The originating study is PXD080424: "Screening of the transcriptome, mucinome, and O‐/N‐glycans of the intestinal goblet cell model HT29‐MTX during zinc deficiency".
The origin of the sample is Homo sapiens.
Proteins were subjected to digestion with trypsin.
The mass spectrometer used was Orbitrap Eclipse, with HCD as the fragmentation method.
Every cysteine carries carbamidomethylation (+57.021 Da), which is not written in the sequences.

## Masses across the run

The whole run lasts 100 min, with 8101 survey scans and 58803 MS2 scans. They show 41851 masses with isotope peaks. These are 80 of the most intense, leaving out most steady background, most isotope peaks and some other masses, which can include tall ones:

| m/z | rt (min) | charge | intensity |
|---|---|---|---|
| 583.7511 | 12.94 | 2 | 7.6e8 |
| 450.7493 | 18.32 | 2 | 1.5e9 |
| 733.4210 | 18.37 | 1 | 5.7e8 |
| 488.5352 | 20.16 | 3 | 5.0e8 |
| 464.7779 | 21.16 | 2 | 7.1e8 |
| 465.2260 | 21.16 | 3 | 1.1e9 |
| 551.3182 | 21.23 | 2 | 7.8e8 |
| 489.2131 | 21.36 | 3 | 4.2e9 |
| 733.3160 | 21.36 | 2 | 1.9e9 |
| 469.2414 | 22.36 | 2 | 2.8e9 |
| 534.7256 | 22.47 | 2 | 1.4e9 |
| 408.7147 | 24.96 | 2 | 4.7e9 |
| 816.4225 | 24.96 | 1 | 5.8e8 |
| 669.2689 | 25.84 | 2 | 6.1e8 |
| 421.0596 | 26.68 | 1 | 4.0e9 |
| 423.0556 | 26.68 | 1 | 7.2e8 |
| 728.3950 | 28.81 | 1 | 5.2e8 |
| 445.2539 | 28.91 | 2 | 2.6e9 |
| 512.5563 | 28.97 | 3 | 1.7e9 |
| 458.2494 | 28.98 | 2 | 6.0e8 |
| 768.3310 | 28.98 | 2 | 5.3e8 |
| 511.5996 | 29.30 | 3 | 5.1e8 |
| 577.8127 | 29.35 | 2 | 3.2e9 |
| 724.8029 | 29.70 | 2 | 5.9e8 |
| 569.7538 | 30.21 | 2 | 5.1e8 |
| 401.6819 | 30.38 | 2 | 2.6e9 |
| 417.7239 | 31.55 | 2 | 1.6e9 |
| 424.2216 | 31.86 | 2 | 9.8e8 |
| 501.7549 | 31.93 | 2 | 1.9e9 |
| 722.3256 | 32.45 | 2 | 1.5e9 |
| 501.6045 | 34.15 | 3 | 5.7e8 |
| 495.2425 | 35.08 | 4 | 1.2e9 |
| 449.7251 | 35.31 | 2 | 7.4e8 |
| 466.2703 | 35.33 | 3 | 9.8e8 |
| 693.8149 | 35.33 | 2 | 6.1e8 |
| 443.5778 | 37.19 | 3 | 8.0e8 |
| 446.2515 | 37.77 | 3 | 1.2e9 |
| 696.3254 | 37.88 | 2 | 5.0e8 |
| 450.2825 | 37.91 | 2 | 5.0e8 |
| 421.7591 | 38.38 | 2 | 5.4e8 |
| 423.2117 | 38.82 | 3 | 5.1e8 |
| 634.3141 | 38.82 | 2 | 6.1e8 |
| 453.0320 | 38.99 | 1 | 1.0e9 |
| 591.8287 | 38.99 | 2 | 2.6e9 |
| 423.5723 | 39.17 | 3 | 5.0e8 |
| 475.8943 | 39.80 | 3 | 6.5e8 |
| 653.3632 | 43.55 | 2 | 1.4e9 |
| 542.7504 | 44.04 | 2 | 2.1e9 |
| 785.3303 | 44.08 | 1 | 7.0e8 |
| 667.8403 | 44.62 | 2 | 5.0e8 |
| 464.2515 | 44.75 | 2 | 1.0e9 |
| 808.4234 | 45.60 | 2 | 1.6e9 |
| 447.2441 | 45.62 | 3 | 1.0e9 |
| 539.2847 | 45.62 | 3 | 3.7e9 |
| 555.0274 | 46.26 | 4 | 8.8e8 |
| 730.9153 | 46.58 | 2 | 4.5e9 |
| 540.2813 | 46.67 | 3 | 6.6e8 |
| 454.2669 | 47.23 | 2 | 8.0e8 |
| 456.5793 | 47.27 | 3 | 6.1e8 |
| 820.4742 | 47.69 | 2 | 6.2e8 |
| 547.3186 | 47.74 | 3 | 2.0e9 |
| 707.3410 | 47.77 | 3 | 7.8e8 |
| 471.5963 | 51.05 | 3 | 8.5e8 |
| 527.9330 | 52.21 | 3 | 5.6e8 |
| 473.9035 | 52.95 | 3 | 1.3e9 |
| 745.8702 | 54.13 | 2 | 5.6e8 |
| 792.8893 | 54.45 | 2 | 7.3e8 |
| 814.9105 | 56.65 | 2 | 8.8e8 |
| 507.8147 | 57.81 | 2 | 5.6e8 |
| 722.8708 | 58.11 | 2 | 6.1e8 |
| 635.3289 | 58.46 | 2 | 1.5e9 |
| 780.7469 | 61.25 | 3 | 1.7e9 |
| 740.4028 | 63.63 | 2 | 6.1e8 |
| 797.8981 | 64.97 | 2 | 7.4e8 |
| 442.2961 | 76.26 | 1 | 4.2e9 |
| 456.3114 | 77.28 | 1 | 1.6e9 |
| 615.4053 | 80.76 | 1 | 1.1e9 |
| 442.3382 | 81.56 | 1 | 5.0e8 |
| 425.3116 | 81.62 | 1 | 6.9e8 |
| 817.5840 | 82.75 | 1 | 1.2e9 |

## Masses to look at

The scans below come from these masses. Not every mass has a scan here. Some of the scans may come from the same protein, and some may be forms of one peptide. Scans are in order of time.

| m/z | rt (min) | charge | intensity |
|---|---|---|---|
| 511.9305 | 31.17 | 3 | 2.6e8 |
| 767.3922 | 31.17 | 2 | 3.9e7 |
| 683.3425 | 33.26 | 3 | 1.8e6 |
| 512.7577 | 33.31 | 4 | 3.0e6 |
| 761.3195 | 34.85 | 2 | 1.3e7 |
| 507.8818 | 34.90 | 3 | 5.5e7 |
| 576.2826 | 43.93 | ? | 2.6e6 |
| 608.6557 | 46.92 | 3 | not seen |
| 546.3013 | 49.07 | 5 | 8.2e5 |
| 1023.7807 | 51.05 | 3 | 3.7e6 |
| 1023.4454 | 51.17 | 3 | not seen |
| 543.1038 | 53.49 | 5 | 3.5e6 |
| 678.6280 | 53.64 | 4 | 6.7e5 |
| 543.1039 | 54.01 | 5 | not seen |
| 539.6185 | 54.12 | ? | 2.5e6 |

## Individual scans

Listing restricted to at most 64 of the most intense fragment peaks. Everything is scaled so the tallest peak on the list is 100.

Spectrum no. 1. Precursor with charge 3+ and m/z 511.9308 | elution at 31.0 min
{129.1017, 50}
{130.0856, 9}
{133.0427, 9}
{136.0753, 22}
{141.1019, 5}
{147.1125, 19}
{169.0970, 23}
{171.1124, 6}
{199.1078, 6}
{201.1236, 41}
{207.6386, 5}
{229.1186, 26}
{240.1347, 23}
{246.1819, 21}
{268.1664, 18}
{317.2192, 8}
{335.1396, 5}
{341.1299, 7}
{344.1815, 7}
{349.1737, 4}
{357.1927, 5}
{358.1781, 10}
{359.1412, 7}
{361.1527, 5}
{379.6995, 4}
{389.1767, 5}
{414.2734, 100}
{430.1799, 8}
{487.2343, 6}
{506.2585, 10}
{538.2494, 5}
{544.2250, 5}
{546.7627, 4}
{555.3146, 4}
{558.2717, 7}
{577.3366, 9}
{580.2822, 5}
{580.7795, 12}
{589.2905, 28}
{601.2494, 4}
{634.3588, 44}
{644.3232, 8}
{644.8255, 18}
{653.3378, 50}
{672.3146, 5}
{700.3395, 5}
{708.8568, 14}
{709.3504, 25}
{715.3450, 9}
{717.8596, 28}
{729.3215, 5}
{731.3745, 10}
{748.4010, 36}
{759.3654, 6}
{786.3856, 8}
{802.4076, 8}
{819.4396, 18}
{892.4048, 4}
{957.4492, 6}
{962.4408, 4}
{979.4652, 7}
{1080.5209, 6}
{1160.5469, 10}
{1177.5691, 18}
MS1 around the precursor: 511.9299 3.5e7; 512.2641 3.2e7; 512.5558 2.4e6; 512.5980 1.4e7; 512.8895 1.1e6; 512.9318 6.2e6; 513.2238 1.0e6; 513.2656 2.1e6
Fragment assignments: {"y4": 414.27, "y1-H2O": 129.10, "y12++": 653.34, "y6": 634.36, "a2": 201.12, "y7": 748.40, "y13++": 717.86, "y11++": 589.29, "b2": 229.12, "y13-NH3++": 709.35, "internal-PA": 169.10, "immonium Y": 136.08, "y2": 246.18, "y1": 147.11, "y12-NH3++": 644.83, "y11": 1177.57, "y8": 819.44, "internal-PAV": 268.17, "y13-H2O++": 708.86, "y11-NH3++": 580.78, "precursor-NH3+++": 506.26, "y11-NH3": 1160.55, "y7-NH3": 731.37, "b6++": 358.18, "y5": 577.34, "b6": 715.35, "y1-NH3": 130.09, "immonium C(cam)": 133.04, "internal-PTCA": 430.18, "b7": 786.39, "y3": 317.22, "y8-NH3": 802.41, "internal-PTC": 359.14, "y9": 979.47, "internal-PTC-H2O": 341.13, "internal-AV": 171.11, "y10": 1080.52, "internal-PT": 199.11, "internal-KPTC": 487.23, "b9": 957.45, "y11-H2O++": 580.28, "internal-PA-CO": 141.10, "y4++": 207.64, "y9-NH3": 962.44, "b5": 555.31, "b6-H2O++": 349.17}
Putative peptide: VEKPTCANGYPAVK
How sure: high

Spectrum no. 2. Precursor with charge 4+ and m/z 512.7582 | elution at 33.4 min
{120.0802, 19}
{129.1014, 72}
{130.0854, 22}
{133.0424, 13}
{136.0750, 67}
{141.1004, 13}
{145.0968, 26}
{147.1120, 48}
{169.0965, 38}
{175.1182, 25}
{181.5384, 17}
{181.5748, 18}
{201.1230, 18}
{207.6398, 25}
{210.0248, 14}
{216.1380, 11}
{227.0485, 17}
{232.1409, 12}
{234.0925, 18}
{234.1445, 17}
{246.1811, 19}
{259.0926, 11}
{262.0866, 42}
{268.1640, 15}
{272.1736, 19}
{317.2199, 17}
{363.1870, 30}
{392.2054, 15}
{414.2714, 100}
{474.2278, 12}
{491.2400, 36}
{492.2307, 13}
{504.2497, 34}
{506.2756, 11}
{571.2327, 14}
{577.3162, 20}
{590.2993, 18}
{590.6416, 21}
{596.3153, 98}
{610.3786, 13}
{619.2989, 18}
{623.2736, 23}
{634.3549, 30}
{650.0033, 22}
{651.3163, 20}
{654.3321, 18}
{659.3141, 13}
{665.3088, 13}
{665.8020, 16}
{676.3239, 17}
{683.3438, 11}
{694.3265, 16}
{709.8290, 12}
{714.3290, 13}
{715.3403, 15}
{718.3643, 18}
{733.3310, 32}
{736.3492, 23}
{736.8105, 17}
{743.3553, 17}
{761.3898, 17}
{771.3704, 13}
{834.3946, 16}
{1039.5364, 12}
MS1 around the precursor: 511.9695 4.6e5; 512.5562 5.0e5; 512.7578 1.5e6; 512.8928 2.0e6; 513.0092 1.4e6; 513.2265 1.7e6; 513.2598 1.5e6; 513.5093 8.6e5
Against scan 1, this peptide measures about 514.23 Da heavier. The peaks in common include that scan's y1, y2, y3, y4, y4++ and y6. Moved by the same mass: that scan's b2 to 743.36 (b6 here).
Fragment assignments: {"y4": 414.27, "y16+++": 596.32, "y1-H2O": 129.10, "immonium Y": 136.08, "y1": 147.11, "b2": 262.09, "b13+++": 491.24, "y6": 634.35, "y4++": 207.64, "b13++": 736.35, "y1-NH3": 130.09, "y2": 246.18, "a2": 234.09, "y3": 317.22, "b6": 743.36, "internal-PAV": 268.16, "immonium C(cam)": 133.04, "precursor+++": 683.34}
Putative peptide: TCPRVEKPTCANGYPAVK
How sure: fairly high

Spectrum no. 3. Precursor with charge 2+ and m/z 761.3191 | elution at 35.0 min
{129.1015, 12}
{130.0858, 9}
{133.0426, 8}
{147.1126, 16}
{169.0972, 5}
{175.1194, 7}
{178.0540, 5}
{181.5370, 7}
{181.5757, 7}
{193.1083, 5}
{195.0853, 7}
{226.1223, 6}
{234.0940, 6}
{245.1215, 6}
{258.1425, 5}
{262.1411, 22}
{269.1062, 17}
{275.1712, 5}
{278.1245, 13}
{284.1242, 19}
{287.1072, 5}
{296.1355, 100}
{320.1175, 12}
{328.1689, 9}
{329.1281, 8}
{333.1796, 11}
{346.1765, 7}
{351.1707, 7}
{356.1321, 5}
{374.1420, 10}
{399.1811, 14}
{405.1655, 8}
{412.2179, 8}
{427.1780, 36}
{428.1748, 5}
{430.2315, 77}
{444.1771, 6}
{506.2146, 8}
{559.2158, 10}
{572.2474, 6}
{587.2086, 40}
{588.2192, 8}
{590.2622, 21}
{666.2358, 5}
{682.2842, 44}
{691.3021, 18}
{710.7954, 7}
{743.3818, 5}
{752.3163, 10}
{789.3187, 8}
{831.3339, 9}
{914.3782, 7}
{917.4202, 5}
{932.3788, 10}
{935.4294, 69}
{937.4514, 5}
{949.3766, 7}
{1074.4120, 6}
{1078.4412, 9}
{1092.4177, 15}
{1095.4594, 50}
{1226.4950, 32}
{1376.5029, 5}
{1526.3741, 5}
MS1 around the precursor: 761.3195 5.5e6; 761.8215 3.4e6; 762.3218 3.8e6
Fragment assignments: {"b3": 296.14, "y4": 430.23, "y8": 935.43, "y9": 1095.46, "y11++": 682.28, "b5": 587.21, "b4": 427.18, "y10": 1226.50, "y2": 262.14, "y5": 590.26, "internal-PAD": 284.12, "y6": 691.30, "internal-HM": 269.11, "y1": 147.11, "b9": 1092.42, "a4": 399.18, "b3-H2O": 278.12, "y1-H2O": 129.10, "y3": 333.18, "b8": 932.38, "a5": 559.22, "precursor-H2O++": 752.32, "internal-PFT-H2O": 328.17, "y1-NH3": 130.09, "y9-NH3": 1078.44, "b7": 831.33, "internal-CPA": 329.13, "y4-H2O": 412.22, "immonium C(cam)": 133.04, "b8-H2O": 914.38, "internal-PFT": 346.18, "y12++": 710.80, "b9-H2O": 1074.41, "y5-H2O": 572.25, "y8-H2O": 917.42, "internal-PA": 169.10}
Putative peptide: TGHMCPFTCPADK
How sure: high

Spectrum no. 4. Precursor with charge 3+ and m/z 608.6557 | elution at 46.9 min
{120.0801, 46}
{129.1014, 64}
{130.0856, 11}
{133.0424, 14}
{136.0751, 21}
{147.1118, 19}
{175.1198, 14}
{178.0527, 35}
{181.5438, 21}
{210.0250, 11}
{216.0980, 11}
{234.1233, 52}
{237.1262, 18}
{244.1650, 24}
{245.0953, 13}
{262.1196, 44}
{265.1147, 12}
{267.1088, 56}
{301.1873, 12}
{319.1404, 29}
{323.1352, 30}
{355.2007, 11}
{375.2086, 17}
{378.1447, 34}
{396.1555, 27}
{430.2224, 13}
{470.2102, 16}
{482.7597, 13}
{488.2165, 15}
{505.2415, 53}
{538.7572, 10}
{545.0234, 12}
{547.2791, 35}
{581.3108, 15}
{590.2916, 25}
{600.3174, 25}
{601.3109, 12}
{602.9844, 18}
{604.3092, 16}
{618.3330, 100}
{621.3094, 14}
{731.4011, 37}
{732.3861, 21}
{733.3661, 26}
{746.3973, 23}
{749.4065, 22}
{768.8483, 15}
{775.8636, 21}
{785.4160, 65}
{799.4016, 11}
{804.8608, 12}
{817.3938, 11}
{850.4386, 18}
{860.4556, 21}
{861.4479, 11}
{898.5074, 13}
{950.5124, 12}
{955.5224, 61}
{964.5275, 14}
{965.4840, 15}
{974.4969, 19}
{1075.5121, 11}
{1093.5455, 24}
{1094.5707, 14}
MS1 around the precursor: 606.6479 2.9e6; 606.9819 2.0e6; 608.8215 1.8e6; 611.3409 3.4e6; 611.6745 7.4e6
Fragment assignments: {"y5": 618.33, "y1-H2O": 129.10, "y4": 505.24, "immonium F": 120.08, "y6": 731.40, "b10++": 547.28, "b10": 1093.55, "b7": 749.41, "b7-NH3": 732.39, "y7": 860.46, "y1": 147.11, "y8": 974.50, "precursor-NH3+++": 602.98, "b7++": 375.21, "y4-NH3": 488.22, "b9++": 482.76, "y1-NH3": 130.09, "b10-NH3++": 538.76}
Putative peptide: KPVHGVMTNEIIFN(-nh3)NK
How sure: very low
Lower-ranked matches: KPVHGVMTNEIIFNN(-nh3)K - very low
Too few site-determining ions to place the modification firmly.

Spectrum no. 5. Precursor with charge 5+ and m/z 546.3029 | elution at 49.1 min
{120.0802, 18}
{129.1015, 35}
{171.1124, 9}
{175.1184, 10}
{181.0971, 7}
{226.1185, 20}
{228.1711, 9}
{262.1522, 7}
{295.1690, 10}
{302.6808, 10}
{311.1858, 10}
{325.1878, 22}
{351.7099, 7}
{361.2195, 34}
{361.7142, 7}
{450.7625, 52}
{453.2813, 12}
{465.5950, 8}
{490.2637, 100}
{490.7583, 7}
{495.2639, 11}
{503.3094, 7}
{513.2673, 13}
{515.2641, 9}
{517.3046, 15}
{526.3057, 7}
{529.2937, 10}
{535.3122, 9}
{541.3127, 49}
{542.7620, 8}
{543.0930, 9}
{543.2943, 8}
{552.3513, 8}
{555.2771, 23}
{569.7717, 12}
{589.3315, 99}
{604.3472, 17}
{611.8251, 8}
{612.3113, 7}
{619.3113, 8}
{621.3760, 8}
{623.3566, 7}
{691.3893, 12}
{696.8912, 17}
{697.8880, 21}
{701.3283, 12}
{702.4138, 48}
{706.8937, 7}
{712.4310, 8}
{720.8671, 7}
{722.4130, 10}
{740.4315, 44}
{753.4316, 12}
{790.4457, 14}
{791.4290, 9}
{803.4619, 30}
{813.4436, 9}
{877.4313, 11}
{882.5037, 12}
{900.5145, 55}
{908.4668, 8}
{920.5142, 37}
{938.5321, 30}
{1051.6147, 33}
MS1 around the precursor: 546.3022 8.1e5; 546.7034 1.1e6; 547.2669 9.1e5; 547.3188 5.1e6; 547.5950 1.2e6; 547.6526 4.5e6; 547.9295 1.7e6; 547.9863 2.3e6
Fragment assignments: {"y1-H2O": 129.10, "b10++": 555.28, "immonium F": 120.08, "y5": 604.35, "y12++": 696.89, "y7": 790.45, "y6": 691.39, "y13++": 753.43, "y5++": 302.68, "b11++": 611.83, "y11++": 623.36, "b9++": 490.76}
Putative peptide: KPVHGVM(ox)TNEIIFNNKVVSPGFRK
How sure: fairly high

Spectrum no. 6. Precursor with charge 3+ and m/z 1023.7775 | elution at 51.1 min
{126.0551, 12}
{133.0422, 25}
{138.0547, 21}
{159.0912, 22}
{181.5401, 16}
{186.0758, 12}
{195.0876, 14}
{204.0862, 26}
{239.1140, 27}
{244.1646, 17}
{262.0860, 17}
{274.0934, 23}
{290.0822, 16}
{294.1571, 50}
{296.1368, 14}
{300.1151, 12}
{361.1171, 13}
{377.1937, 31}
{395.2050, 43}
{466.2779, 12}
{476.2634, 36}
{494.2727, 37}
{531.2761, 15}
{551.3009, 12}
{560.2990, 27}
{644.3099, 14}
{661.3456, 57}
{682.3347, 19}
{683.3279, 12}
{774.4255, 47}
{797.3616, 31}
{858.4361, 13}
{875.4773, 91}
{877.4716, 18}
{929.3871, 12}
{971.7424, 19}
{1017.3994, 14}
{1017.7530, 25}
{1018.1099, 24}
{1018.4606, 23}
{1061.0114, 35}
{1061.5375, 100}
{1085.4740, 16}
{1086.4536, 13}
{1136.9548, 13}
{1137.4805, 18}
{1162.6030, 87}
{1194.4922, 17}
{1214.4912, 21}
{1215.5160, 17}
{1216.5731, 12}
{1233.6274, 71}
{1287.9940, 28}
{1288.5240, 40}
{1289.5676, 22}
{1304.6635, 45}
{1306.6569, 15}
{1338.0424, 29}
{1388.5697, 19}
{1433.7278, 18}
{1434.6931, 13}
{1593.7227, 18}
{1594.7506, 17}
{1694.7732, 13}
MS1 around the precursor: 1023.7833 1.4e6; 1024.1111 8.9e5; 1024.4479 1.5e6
Fragment assignments: {"y8": 1061.54, "y7": 875.48, "y9": 1162.60, "y10": 1233.63, "y5": 661.35, "b3": 294.16, "y6": 774.43, "y11": 1304.66, "b4": 395.21, "y21++": 1288.52, "b5": 494.27, "b5-H2O": 476.26, "b8": 797.36, "b4-H2O": 377.19, "y22++": 1338.04, "internal-HT": 239.11, "y4": 560.30, "precursor-H2O+++": 1017.75, "immonium C(cam)": 133.04, "precursor-NH3+++": 1018.11, "immonium W": 159.09, "y24+++": 971.74, "y23++": 1388.57, "b7": 682.33, "y12": 1433.73, "y13": 1593.72, "y19++": 1194.49, "y2": 244.16, "internal-CT": 262.09, "internal-CQ(deam)": 290.08, "y8++": 531.28, "y5-NH3": 644.31, "internal-GHT": 296.14, "internal-GH": 195.09, "y14": 1694.77, "y7-NH3": 858.44, "internal-CEA": 361.12, "b10": 1086.45, "y18++": 1136.95, "a5": 466.28, "b6": 551.30}
Putative peptide: VGHTVGMDCQ(deam)ECTCEAATWTLTCRPK
How sure: medium

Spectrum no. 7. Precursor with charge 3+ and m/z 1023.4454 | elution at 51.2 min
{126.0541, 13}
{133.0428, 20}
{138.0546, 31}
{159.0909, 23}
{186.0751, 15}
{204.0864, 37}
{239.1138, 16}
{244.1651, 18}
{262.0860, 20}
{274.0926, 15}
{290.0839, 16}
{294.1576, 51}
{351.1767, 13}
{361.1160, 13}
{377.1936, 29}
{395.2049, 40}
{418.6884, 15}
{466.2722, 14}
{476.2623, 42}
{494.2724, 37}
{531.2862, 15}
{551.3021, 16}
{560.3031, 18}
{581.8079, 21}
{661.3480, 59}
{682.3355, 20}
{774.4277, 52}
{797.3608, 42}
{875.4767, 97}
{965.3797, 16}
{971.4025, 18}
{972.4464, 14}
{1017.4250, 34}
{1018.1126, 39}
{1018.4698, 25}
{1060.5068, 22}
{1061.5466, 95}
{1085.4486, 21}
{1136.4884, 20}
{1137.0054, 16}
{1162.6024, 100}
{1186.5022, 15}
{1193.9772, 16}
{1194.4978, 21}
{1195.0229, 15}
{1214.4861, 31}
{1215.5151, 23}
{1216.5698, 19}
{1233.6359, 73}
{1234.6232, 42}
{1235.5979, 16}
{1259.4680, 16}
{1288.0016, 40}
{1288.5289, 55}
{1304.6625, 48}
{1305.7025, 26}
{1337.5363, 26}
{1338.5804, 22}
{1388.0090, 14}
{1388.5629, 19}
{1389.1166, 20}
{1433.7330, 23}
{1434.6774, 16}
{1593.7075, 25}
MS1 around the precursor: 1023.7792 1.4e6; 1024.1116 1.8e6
Fragment assignments: {"y9": 1162.60, "y7": 875.48, "y8": 1061.55, "y10": 1233.64, "y5": 661.35, "y6": 774.43, "b3": 294.16, "y11": 1304.66, "b8": 797.36, "b5-H2O": 476.26, "b4": 395.20, "b5": 494.27, "precursor-H2O+++": 1017.43, "b11": 1214.49, "b4-H2O": 377.19, "y22++": 1337.54, "immonium W": 159.09, "y12": 1433.73, "y9++": 581.81, "b10": 1085.45, "b7": 682.34, "internal-CT": 262.09, "y18++": 1136.49, "immonium C(cam)": 133.04, "y2": 244.17, "y4": 560.30, "b6": 551.30, "internal-HT": 239.11, "y19++": 1193.98, "y8++": 531.29, "a11": 1186.50, "internal-CEA": 361.12}
Putative peptide: VGHTVGMDCQECTCEAATWTLTCRPK
How sure: high

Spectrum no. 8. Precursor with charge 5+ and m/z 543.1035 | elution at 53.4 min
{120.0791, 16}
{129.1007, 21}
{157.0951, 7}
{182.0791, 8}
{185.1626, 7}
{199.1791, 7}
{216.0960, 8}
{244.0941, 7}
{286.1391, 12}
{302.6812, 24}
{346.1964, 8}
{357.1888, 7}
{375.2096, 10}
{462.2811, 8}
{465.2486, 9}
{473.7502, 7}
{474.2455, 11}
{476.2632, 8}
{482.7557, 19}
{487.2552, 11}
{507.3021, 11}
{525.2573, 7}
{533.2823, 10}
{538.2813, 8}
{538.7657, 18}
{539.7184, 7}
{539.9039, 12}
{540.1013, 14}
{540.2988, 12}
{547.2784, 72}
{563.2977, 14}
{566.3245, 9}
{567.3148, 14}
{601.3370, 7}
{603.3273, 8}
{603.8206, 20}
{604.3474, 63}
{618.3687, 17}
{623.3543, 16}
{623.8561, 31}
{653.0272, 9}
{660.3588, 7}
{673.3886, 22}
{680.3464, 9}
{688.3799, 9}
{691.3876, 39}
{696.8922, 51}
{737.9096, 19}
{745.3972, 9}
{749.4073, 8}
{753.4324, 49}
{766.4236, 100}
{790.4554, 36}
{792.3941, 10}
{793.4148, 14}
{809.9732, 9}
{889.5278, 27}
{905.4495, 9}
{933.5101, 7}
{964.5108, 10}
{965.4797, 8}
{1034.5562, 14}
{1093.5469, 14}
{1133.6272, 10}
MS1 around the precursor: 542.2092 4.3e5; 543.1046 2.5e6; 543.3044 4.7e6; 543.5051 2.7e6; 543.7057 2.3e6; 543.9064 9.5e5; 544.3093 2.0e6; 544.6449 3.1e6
Relative to scan 5, the neutral mass is about 16.00 Da lighter. Recurring here: scan 5's y5, y5++, y6, y7, y11++, y12++ and y13++. Moved by the same mass, divided by the ion's charge: that scan's b9++ to 482.76, b10++ to 547.28, b11++ to 603.82.
Fragment assignments: {"b10++": 547.28, "y5": 604.35, "y12++": 696.89, "y13++": 753.43, "y6": 691.39, "y7": 790.46, "y8": 889.53, "y5++": 302.68, "y6-H2O": 673.39, "y1-H2O": 129.10, "b11++": 603.82, "b9++": 482.76, "b10-NH3++": 538.77, "b6": 618.37, "y11++": 623.35, "immonium F": 120.08, "b10": 1093.55, "y4": 507.30, "b9-NH3++": 474.25, "b7++": 375.21, "b9": 964.51, "y10++": 566.32, "y12-NH3++": 688.38, "y14++": 809.97, "b7": 749.41, "b4": 462.28, "y6++": 346.20, "internal-TN": 216.10, "internal-NE": 244.09, "internal-GV": 157.10, "internal-NNK": 357.19, "b6-NH3": 601.34, "b12++": 660.36, "b9-H2O++": 473.75}
Putative peptide: KPVHGVMTNEIIFNNKVVSPGFRK
How sure: high

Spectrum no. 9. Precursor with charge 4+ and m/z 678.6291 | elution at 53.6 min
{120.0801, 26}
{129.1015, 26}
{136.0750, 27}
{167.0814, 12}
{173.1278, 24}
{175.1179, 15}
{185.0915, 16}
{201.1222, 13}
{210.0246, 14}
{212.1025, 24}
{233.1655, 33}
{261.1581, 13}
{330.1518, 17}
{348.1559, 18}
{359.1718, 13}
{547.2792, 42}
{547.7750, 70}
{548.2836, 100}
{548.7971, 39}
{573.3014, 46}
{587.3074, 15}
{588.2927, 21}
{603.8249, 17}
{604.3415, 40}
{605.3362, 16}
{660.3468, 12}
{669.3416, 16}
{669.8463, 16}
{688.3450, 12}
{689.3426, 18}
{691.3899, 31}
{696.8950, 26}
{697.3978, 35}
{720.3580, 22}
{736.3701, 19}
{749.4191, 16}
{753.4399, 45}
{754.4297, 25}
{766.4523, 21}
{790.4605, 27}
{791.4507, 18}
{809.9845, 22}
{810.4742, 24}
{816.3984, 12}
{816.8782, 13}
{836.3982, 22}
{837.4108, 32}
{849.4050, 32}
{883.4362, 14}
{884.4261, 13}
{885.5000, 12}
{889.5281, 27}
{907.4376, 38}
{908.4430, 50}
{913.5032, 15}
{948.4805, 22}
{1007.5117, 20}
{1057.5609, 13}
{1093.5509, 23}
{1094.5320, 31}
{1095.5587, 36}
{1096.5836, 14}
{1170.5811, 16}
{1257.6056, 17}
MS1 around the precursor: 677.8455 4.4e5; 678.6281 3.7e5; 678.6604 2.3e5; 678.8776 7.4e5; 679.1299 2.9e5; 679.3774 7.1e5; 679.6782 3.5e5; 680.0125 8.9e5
The same neutral mass as scan 8, in a different charge state and at about the same time. The peaks in common include that scan's b10++, b11++, y6, y7, y8, y12++, y13++ and y14++.
Fragment assignments: {"y13++": 753.44, "b10++": 547.28, "y12++ iso1": 697.40, "y6": 691.39, "y7": 790.46, "y8": 889.53, "y1-H2O": 129.10, "y12++": 696.90, "immonium F": 120.08, "b10": 1093.55, "y14++": 809.98, "b11++": 603.82, "b7": 749.42}
Putative peptide: KPVHGVMTNEIIFNNKVVSPGFRK
How sure: fairly high

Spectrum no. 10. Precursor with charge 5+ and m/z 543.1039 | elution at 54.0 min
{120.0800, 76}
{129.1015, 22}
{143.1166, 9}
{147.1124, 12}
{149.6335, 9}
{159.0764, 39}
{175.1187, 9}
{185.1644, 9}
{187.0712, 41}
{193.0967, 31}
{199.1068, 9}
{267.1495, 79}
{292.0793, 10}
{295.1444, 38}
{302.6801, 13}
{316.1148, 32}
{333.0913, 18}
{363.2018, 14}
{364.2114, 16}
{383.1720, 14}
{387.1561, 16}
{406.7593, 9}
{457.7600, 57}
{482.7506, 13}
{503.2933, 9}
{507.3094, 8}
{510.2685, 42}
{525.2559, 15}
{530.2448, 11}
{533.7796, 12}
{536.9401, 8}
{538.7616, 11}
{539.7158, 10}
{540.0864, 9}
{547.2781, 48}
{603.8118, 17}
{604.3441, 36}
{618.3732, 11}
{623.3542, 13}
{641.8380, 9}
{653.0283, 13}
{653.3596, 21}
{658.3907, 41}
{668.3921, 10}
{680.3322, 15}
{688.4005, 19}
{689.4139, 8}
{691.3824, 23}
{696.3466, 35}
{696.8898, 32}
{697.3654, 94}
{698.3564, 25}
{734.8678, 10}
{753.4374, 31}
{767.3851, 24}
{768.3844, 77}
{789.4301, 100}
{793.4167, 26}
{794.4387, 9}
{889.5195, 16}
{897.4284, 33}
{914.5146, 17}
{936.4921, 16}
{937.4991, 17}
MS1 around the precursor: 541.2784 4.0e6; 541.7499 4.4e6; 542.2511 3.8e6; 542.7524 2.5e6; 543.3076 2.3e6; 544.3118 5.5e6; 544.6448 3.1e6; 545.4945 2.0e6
The same precursor as scan 8. The peaks in common include that scan's b11++, y4, y5++, y6, y8, y11++, y12++ and y13++.
Fragment assignments: {"immonium F": 120.08, "b10++": 547.28, "y12++": 696.89, "y13++": 753.44, "y6": 691.38, "y1-H2O": 129.10, "b11++": 603.81, "y8": 889.52, "b9++": 482.75, "y11++": 623.35, "y5++": 302.68, "y1": 147.11, "b6": 618.37, "b10-NH3++": 538.76, "y4": 507.31}
Putative peptide: KPVHGVMTNEIIFNNKVVSPGFRK
How sure: fairly high
Further peaks fit a co-eluting peptide: DAEAWFTSR [z=2] - y1 175.12, b2 187.07, b3 316.11, y4 510.27, y5 696.35, y6 767.39

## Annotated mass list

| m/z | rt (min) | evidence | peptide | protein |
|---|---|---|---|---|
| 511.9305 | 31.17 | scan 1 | VEKPTCANGYPAVK | MUC5AC |
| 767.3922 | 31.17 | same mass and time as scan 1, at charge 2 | VEKPTCANGYPAVK | MUC5AC |
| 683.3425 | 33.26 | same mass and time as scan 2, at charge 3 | TCPRVEKPTCANGYPAVK | MUC5AC |
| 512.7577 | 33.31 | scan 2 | TCPRVEKPTCANGYPAVK | MUC5AC |
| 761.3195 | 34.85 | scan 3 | TGHMCPFTCPADK | MUC5AC |
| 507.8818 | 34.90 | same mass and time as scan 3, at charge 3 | TGHMCPFTCPADK | MUC5AC |
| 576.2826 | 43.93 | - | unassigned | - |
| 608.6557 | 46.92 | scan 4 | KPVHGVMTNEIIFN(-nh3)NK (only a guess) | MUC5AC, if the peptide is right |
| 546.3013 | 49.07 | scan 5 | KPVHGVM(ox)TNEIIFNNKVVSPGFRK | MUC5AC |
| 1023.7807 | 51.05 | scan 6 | VGHTVGMDCQ(deam)ECTCEAATWTLTCRPK (uncertain) | MUC5AC, if the peptide is right |
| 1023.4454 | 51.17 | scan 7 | VGHTVGMDCQECTCEAATWTLTCRPK | MUC5AC |
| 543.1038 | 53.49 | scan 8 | KPVHGVMTNEIIFNNKVVSPGFRK | MUC5AC |
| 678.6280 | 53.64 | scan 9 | KPVHGVMTNEIIFNNKVVSPGFRK | MUC5AC |
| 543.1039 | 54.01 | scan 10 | KPVHGVMTNEIIFNNKVVSPGFRK | MUC5AC |
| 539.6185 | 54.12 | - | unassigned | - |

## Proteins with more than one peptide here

- Scans 1, 2, 3, 5, 7, 8, 9 and 10: 5 peptides of Mucin-5AC (MUC5AC, P98088). These scans cover residues 4887-4904, 4993-5016, 5208-5220 and 5288-5313 of its 5654 residues. Scans 4 and 6 may belong here too.